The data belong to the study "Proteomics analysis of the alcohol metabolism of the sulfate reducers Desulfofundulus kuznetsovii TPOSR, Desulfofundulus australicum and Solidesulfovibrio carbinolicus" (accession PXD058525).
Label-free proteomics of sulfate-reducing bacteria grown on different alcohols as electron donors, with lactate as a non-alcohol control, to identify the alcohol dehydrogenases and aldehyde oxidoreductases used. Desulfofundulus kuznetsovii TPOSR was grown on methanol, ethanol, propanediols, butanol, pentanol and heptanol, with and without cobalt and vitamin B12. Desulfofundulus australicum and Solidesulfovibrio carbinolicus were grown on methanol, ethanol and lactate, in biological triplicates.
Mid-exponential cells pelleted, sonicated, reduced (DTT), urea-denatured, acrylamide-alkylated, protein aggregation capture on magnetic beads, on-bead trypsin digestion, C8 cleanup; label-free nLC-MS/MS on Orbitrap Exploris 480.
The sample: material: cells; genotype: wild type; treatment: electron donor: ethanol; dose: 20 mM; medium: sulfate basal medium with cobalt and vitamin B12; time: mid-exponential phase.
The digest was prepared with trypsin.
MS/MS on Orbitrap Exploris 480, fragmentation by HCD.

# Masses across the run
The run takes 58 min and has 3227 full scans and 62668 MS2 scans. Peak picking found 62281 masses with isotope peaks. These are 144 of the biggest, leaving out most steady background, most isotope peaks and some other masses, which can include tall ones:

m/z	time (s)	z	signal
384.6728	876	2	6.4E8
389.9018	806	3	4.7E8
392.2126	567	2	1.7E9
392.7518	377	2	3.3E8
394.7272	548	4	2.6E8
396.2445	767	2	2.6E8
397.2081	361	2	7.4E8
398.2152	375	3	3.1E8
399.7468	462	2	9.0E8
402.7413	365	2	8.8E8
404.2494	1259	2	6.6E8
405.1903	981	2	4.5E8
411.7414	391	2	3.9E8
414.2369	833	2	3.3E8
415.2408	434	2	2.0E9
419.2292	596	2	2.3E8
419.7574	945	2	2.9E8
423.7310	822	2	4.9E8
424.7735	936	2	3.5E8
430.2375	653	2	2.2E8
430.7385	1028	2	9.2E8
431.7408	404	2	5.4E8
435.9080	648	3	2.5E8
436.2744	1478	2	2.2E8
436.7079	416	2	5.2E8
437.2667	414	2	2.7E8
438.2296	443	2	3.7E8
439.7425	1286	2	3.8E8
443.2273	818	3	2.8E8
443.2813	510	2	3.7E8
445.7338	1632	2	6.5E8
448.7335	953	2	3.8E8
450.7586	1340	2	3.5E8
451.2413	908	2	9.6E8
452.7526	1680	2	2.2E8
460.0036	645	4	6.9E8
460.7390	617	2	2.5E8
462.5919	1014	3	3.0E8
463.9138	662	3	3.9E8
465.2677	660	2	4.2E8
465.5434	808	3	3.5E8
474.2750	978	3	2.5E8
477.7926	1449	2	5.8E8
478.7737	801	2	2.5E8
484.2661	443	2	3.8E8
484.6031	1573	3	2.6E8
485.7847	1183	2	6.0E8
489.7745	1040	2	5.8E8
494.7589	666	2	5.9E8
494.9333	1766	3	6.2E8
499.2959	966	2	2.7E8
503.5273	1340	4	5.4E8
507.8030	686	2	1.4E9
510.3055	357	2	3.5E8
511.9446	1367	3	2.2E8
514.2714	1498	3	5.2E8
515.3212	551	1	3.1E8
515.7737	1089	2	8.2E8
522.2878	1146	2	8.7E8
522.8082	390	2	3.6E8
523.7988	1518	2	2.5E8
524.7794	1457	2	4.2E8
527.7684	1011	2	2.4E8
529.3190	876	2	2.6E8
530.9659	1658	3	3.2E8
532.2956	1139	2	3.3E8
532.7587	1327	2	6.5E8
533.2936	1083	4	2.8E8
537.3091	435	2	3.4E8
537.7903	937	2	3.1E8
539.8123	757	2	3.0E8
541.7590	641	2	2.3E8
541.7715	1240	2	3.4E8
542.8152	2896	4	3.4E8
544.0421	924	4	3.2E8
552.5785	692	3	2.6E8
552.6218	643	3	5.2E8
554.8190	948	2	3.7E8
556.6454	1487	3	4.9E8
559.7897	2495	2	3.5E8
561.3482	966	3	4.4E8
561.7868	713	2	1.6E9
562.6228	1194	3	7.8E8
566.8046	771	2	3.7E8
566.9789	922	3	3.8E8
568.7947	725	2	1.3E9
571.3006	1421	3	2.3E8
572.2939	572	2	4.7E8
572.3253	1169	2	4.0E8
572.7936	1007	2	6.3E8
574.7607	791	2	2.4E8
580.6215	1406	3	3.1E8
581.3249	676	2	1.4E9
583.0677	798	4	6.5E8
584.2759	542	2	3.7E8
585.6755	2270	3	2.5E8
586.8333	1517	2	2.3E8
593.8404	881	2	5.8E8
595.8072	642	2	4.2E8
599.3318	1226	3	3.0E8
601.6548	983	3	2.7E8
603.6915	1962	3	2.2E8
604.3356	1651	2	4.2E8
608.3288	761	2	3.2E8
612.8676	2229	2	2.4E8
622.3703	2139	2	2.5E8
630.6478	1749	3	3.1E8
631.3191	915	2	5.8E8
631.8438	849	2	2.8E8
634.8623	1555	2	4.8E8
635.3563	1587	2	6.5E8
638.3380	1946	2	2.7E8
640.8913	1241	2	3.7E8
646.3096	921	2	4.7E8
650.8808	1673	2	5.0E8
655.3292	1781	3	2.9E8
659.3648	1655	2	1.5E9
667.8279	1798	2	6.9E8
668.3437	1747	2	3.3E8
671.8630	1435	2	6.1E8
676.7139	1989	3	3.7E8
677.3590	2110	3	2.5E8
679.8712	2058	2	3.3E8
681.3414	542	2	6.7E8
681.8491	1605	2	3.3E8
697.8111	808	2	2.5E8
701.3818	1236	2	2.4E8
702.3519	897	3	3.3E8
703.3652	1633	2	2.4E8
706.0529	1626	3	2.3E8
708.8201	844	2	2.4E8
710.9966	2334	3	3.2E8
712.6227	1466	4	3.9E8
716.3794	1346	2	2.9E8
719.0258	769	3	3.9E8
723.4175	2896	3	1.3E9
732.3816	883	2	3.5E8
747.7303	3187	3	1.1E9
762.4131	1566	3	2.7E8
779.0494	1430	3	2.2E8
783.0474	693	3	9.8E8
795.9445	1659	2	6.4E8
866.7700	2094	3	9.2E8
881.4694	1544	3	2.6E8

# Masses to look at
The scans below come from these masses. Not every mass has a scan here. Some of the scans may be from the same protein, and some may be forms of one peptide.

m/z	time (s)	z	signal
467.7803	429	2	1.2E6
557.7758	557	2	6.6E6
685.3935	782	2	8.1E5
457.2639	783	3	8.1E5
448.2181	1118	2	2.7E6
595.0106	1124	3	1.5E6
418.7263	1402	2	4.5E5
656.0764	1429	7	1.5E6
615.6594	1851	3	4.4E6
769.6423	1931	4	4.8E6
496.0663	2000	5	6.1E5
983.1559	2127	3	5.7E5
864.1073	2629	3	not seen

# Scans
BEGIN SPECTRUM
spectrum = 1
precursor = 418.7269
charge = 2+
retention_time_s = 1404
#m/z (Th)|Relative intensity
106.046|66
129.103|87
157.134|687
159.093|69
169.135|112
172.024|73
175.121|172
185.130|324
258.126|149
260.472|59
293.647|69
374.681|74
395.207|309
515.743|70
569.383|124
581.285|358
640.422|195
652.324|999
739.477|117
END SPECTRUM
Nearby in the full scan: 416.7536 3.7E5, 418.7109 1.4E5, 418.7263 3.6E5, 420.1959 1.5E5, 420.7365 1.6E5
First choice: ALAWYGR
Reliability: likely
Next best: -
Ions assigned: 157.13 [a2]; 159.09 [immonium W]; 175.12 [y1]; 185.13 [b2]; 258.13 [int. AW]; 395.21 [y3]; 581.29 [y4]; 652.32 [y5]

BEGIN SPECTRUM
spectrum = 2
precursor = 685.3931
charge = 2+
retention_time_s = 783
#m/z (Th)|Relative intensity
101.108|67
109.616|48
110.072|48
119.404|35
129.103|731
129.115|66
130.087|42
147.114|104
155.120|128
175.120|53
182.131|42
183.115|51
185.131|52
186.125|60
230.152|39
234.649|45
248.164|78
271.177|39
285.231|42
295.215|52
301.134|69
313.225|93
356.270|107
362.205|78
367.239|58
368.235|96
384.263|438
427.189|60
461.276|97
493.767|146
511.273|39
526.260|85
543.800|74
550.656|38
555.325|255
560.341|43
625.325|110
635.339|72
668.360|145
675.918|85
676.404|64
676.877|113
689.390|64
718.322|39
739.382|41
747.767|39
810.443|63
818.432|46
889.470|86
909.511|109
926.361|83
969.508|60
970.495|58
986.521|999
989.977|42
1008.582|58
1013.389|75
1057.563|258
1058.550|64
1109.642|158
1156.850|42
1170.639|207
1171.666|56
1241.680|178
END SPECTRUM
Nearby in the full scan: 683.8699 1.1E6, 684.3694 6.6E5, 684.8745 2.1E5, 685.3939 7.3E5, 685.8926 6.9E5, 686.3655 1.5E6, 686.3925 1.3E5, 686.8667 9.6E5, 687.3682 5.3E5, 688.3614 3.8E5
First choice: KALAPAEEVVNTK
Reliability: confident
Next best: -
Ions assigned: 101.11 [a1]; 129.10 [y1-H2O]; 130.09 [y1-NH3]; 147.11 [y1]; 182.13 [b2-H2O]; 183.12 [b2-NH3]; 185.13 [int. AL]; 230.15 [y2-H2O]; 248.16 [y2]; 285.23 [a3]; 295.22 [b3-H2O]; 313.23 [b3]; 356.27 [a4]; 362.21 [y3]; 367.24 [b4-NH3]; 384.26 [b4]; 427.19 [int. PAEE]; 461.28 [y4]; 493.77 [y9++]; 560.34 [y5]; 625.33 [int. PAEEVV]; 676.88 [precursor-NH3++]; 689.39 [y6]; 810.44 [b8]; 818.43 [y7]; 889.47 [y8]; 909.51 [b9]; 969.51 [y9-NH3]; 986.52 [y9]; 1008.58 [b10]; 1057.56 [y10]; 1170.64 [y11]; 1241.68 [y12]

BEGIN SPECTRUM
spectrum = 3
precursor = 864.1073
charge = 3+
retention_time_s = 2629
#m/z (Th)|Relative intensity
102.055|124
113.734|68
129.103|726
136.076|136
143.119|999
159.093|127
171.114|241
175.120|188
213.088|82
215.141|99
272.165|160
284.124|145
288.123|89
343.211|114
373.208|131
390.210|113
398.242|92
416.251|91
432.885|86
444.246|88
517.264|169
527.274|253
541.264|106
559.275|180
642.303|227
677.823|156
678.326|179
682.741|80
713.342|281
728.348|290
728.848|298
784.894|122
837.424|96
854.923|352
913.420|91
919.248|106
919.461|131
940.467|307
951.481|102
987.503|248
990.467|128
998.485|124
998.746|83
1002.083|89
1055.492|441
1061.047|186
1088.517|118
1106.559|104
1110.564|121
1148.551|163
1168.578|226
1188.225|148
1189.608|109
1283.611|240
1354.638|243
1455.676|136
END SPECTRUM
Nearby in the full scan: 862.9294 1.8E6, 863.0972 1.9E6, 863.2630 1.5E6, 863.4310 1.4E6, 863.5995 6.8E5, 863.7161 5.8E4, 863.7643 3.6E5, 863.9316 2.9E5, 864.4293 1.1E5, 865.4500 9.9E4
First choice: unassigned

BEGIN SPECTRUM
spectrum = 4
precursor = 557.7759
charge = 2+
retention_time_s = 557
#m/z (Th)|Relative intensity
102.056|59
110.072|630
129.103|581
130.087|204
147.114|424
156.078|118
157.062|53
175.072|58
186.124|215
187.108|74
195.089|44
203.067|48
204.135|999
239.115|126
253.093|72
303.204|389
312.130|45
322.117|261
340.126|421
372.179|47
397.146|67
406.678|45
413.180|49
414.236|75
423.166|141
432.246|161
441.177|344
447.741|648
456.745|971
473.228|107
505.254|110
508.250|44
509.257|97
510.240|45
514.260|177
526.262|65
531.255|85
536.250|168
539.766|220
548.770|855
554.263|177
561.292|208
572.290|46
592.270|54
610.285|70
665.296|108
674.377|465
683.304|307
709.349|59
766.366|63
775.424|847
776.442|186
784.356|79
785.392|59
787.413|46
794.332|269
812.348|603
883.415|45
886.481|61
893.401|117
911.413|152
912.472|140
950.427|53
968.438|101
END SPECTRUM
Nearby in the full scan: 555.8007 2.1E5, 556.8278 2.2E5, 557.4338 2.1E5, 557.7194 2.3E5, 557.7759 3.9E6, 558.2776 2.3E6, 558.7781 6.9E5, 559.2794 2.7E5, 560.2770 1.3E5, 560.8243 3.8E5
First choice: SDHTLEEVGK
Reliability: confident
Next best: -
Ions assigned: 102.06 [immonium E]; 110.07 [immonium H]; 129.10 [y1-H2O]; 130.09 [y1-NH3]; 147.11 [y1]; 175.07 [a2]; 186.12 [y2-H2O]; 187.11 [y2-NH3]; 203.07 [b2]; 204.14 [y2]; 239.12 [int. HT]; 253.09 [int. DH]; 303.20 [y3]; 312.13 [a3]; 322.12 [b3-H2O]; 340.13 [b3]; 372.18 [int. LEE]; 406.68 [b7++]; 413.18 [a4]; 414.24 [y4-H2O]; 423.17 [b4-H2O]; 432.25 [y4]; 441.18 [b4]; 447.74 [y8-H2O++]; 456.75 [y8++]; 473.23 [int. TLEE]; 505.25 [y9-H2O++]; 514.26 [y9++]; 526.26 [a5]; 536.25 [b5-H2O]; 548.77 [precursor-H2O++]; 554.26 [b5]; 561.29 [y5]; 665.30 [b6-H2O]; 674.38 [y6]; 683.30 [b6]; 775.42 [y7]; 784.36 [a7]; 794.33 [b7-H2O]; 812.35 [b7]; 883.42 [a8]; 893.40 [b8-H2O]; 911.41 [b8]; 950.43 [b9-H2O]; 968.44 [b9]

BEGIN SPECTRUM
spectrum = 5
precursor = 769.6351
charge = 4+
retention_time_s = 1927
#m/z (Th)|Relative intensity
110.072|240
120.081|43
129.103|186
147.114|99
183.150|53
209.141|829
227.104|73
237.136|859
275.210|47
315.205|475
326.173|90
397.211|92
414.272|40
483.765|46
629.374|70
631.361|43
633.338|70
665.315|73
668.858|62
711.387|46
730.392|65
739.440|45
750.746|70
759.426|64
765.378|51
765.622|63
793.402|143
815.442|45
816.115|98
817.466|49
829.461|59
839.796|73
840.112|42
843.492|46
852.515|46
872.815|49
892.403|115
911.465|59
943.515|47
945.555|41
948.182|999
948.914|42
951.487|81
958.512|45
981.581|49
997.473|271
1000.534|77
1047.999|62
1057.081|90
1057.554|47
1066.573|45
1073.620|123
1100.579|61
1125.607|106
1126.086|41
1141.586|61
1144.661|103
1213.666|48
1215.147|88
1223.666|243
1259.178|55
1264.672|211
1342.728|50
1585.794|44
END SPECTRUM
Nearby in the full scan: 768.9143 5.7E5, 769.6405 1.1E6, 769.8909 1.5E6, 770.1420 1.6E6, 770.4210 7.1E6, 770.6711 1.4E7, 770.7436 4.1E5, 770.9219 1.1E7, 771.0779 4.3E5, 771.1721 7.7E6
First choice: IAKEPISLETPIGDEEDSSLGDFIEDKK
Reliability: probable
Next best: -
Ions assigned: 120.08 [immonium F]; 129.10 [y1-H2O]; 147.11 [y1]; 275.21 [y2]; 665.32 [y18+++]; 739.44 [b7]; 765.38 [precursor-NH3++++]; 765.62 [precursor-NH3++++ 13C]; 892.40 [y16++]; 951.49 [y8]; 997.47 [y18++]; 1048.00 [y19++]

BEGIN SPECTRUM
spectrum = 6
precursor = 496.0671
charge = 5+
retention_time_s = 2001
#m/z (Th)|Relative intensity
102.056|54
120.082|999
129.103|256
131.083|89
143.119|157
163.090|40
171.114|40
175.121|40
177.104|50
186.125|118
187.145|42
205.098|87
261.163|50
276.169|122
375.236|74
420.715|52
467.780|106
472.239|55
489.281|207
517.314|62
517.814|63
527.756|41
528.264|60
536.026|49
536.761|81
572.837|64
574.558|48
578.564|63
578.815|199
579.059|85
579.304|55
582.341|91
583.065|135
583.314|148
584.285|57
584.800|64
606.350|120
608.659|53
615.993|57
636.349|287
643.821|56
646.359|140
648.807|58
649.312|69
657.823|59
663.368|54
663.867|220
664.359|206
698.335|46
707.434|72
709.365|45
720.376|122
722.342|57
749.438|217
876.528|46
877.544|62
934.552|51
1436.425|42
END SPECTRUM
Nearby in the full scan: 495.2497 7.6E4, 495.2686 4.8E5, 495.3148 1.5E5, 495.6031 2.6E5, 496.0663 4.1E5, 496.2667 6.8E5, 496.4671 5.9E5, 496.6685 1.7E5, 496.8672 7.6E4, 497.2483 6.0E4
First choice: FGLGEKSDHTLEEVGKLFNVTR
Reliability: confident
Next best: -
Ions assigned: 102.06 [immonium E]; 120.08 [immonium F]; 143.12 [int. GL-CO]; 171.11 [int. GL]; 175.12 [y1]; 177.10 [a2]; 186.13 [int. GK]; 205.10 [b2]; 261.16 [int. LF]; 276.17 [y2]; 375.24 [y3]; 467.78 [y8++]; 489.28 [y4]; 517.31 [y9++]; 517.81 [y9++ 13C]; 527.76 [b10-H2O++]; 536.76 [b10++]; 572.84 [y10-H2O++]; 636.35 [y5]; 646.36 [y11++]; 649.31 [b12-NH3++]; 657.82 [b12++]; 720.38 [y19+++]; 722.34 [b13++]; 749.44 [y6]; 934.55 [y8]

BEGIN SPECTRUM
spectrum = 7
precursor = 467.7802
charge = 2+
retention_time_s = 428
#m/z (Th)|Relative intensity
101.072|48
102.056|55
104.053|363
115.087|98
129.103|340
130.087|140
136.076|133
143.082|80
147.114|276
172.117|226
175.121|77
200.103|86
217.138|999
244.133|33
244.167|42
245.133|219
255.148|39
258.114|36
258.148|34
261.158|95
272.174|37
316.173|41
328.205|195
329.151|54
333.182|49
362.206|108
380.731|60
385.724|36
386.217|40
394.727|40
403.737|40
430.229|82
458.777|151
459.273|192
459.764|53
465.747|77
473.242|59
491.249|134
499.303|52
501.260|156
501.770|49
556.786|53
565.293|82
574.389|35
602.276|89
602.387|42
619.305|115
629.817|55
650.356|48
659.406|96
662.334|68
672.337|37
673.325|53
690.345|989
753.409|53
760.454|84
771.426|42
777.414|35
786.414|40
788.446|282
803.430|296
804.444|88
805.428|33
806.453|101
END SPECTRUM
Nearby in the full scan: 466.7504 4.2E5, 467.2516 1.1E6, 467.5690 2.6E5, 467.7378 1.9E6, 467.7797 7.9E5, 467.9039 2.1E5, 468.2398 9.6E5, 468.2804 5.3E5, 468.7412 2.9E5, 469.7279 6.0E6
First choice: KRFGLGEK
Reliability: probable
Next best: -
Ions assigned: 102.06 [immonium E]; 129.10 [y1-H2O]; 130.09 [y1-NH3]; 147.11 [y1]; 258.15 [y2-H2O]; 333.18 [y3]; 385.72 [b7-H2O++]; 386.22 [b7-NH3++]; 394.73 [b7++]; 403.74 [y7++]; 458.78 [precursor-H2O++]; 459.27 [precursor-NH3++]; 574.39 [a5]; 602.39 [b5]; 650.36 [y6]; 659.41 [b6]; 760.45 [a7]; 771.43 [b7-NH3]; 788.45 [b7]; 806.45 [y7]

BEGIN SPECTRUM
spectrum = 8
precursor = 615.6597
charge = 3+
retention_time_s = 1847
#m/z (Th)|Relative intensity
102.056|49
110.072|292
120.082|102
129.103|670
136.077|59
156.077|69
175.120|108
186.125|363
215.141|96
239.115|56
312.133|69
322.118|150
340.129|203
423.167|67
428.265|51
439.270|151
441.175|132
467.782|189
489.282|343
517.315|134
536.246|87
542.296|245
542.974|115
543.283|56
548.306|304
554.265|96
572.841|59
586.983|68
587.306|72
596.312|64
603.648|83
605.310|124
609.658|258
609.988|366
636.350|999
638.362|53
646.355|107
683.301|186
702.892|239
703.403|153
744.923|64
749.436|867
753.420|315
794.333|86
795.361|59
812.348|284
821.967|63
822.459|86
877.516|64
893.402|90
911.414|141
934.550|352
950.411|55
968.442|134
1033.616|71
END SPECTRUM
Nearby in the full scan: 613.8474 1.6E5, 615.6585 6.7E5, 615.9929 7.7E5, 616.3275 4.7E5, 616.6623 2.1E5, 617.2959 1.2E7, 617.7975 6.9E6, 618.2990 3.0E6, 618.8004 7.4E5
Compared with scan 6, this peptide measures about 631.34 Da lighter. Shared peaks include scan 6's y1, y4, y5, y6, y8, y8++, y9++ and y11++.
First choice: SDHTLEEVGKLFNVTR
Reliability: confident
Next best: -
Ions assigned: 102.06 [immonium E]; 110.07 [immonium H]; 120.08 [immonium F]; 175.12 [y1]; 186.13 [int. GK]; 215.14 [int. TL]; 239.12 [int. HT]; 312.13 [a3]; 322.12 [b3-H2O]; 340.13 [b3]; 423.17 [b4-H2O]; 439.27 [y7++]; 441.18 [b4]; 467.78 [y8++]; 489.28 [y4]; 517.32 [y9++]; 536.25 [b5-H2O]; 548.31 [y14+++]; 554.27 [b5]; 596.31 [b11-H2O++]; 605.31 [b11++]; 609.66 [precursor-H2O+++]; 609.99 [precursor-NH3+++]; 636.35 [y5]; 646.36 [y11++]; 683.30 [b6]; 702.89 [y12++]; 749.44 [y6]; 753.42 [y13++]; 794.33 [b7-H2O]; 812.35 [b7]; 877.52 [y7]; 893.40 [b8-H2O]; 911.41 [b8]; 934.55 [y8]; 950.41 [b9-H2O]; 968.44 [b9]; 1033.62 [y9]

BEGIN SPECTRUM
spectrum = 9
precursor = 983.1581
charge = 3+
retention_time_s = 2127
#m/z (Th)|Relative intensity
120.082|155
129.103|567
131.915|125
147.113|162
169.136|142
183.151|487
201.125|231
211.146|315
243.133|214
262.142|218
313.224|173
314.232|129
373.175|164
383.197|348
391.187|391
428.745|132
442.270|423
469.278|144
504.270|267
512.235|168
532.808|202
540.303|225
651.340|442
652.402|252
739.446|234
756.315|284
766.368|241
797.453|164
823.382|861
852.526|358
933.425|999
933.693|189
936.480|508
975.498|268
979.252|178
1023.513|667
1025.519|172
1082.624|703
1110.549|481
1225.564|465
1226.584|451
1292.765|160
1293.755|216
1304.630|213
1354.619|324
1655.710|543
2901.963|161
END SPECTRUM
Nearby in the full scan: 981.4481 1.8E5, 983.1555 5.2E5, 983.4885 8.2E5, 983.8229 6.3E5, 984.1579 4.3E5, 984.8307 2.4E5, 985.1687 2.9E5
Compared with scan 5, this peptide measures about 128.06 Da lighter. Recurring here: that scan's b7 and y1. Shifted by that mass, divided by the ion's charge: scan 5's y18++ to 933.43 (y17++ here).
First choice: IAKEPISLETPIGDEEDSSLGDFIEDK
Reliability: confident
Next best: -
Ions assigned: 120.08 [immonium F]; 129.10 [y1-H2O]; 147.11 [y1]; 183.15 [int. PI-CO]; 201.13 [int. IS]; 211.15 [int. PI]; 262.14 [y2]; 313.22 [b3]; 373.18 [y3-H2O]; 383.20 [int. PIGD]; 391.19 [y3]; 442.27 [b4]; 504.27 [y4]; 512.24 [int. PIGDE]; 532.81 [b10-H2O++]; 651.34 [y5]; 652.40 [b6]; 739.45 [b7]; 766.37 [y6]; 823.38 [y7]; 852.53 [b8]; 933.43 [y17++]; 936.48 [y8]; 1023.51 [y9]; 1082.62 [b10]; 1110.55 [y10]; 1225.56 [y11]; 1292.77 [b12]; 1354.62 [y12]; 1655.71 [y15]

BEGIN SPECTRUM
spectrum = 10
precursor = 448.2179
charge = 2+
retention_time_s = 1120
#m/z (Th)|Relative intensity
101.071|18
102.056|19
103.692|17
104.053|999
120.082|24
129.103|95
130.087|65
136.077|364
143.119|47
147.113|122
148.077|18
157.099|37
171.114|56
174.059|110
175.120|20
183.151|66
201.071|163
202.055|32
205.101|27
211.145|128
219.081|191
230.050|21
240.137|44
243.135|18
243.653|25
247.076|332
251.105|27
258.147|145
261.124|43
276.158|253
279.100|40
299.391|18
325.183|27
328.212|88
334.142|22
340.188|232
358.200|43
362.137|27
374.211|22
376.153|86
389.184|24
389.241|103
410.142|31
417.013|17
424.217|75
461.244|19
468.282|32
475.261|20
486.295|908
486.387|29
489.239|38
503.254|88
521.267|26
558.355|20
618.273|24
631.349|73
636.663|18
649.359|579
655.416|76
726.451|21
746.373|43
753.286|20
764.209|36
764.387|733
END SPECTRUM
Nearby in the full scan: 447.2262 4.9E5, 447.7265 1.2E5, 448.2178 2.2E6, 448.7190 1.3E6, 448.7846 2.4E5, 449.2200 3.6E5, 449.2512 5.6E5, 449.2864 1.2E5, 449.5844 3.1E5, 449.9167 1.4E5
First choice: MDYPLEK
Reliability: confident
Next best: -
Ions assigned: 102.06 [immonium E]; 104.05 [immonium M]; 129.10 [y1-H2O]; 130.09 [y1-NH3]; 136.08 [immonium Y]; 147.11 [y1]; 183.15 [int. PL-CO]; 211.15 [int. PL]; 219.08 [a2]; 243.14 [int. LE]; 243.65 [y4++]; 247.08 [b2]; 251.11 [int. DY-CO]; 258.15 [y2-H2O]; 261.12 [int. YP]; 276.16 [y2]; 279.10 [int. DY]; 325.18 [y5++]; 340.19 [int. PLE]; 374.21 [int. YPL]; 376.15 [int. DYP]; 389.24 [y3]; 410.14 [b3]; 468.28 [y4-H2O]; 486.30 [y4]; 489.24 [int. DYPL]; 503.25 [int. YPLE]; 631.35 [y5-H2O]; 649.36 [y5]; 746.37 [y6-H2O]; 764.39 [y6]

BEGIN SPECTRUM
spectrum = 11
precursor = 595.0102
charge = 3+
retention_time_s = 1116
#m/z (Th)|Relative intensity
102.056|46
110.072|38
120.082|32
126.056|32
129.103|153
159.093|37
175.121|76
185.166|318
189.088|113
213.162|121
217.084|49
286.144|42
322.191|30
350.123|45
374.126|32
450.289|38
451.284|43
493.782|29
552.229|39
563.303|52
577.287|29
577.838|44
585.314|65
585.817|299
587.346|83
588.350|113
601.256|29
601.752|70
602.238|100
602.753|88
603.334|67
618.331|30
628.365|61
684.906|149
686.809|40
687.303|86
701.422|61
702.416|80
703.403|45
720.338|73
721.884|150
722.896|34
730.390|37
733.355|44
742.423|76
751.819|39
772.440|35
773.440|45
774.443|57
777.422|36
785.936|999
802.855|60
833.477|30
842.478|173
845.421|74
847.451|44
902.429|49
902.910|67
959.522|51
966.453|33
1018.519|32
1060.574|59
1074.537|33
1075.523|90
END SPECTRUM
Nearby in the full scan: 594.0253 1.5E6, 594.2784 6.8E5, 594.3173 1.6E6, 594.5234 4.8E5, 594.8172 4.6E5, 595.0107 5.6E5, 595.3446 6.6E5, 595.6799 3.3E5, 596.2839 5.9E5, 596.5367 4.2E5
First choice: VLSDLTPREEQVLRK
Reliability: probable
Next best: -
Ions assigned: 102.06 [immonium E]; 129.10 [y1-H2O]; 185.17 [a2]; 213.16 [b2]; 577.84 [y9++]; 628.37 [y10++]; 684.91 [y11++]; 742.42 [y12++]; 777.42 [y13-NH3++]; 785.94 [y13++]; 833.48 [y14-H2O++]; 842.48 [y14++]

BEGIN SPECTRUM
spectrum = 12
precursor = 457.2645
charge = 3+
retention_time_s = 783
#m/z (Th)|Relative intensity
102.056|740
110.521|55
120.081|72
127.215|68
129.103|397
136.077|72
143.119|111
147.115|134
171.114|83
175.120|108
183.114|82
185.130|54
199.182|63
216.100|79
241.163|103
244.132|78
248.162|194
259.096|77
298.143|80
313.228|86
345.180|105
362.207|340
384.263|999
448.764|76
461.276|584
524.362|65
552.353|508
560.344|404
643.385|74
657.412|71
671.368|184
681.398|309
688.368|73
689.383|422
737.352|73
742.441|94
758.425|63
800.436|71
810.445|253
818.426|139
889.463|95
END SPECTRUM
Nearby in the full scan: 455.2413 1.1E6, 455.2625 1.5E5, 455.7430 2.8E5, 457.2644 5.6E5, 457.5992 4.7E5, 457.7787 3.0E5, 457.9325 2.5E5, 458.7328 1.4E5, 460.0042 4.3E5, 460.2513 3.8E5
The same neutral mass as scan 2, in a different charge state and at about the same time. The peaks in common include that scan's y1, y2, y3, y4, y5, y6, y7 and y8.
First choice: KALAPAEEVVNTK
Reliability: confident
Next best: -
Ions assigned: 102.06 [immonium E]; 129.10 [y1-H2O]; 147.12 [y1]; 183.11 [b2-NH3]; 185.13 [int. AL]; 216.10 [int. NT]; 241.16 [b5++]; 248.16 [y2]; 259.10 [int. EE]; 298.14 [int. PAE]; 313.23 [b3]; 345.18 [y3-NH3]; 362.21 [y3]; 384.26 [b4]; 461.28 [y4]; 524.36 [a6]; 552.35 [b6]; 560.34 [y5]; 671.37 [y6-H2O]; 681.40 [b7]; 689.38 [y6]; 800.44 [y7-H2O]; 810.45 [b8]; 818.43 [y7]; 889.46 [y8]

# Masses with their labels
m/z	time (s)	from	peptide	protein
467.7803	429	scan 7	KRFGLGEK	sigA
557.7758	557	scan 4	SDHTLEEVGK	sigA
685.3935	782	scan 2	KALAPAEEVVNTK	sigA
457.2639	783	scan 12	KALAPAEEVVNTK	sigA
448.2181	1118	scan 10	MDYPLEK	sigA
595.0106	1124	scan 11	VLSDLTPREEQVLRK	sigA
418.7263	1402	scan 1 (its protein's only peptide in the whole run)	ALAWYGR (uncertain)	N-acetyltransferase domain-containing protein (A0A4P6HQQ3), if the peptide is right (rests on one peptide)
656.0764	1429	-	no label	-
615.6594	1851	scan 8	SDHTLEEVGKLFNVTR	sigA
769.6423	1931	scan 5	IAKEPISLETPIGDEEDSSLGDFIEDKK	sigA
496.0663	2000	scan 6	FGLGEKSDHTLEEVGKLFNVTR	sigA
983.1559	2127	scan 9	IAKEPISLETPIGDEEDSSLGDFIEDK	sigA
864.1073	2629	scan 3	no label	-

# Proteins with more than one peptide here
- Scans 2, 4, 5, 6, 7, 8, 9, 10, 11 and 12: 9 peptides of RNA polymerase sigma factor SigA (sigA, A0A4P6I173, Solidesulfovibrio carbinolicus). These scans cover residues 462-468, 475-514 and 522-559 of its 588 residues.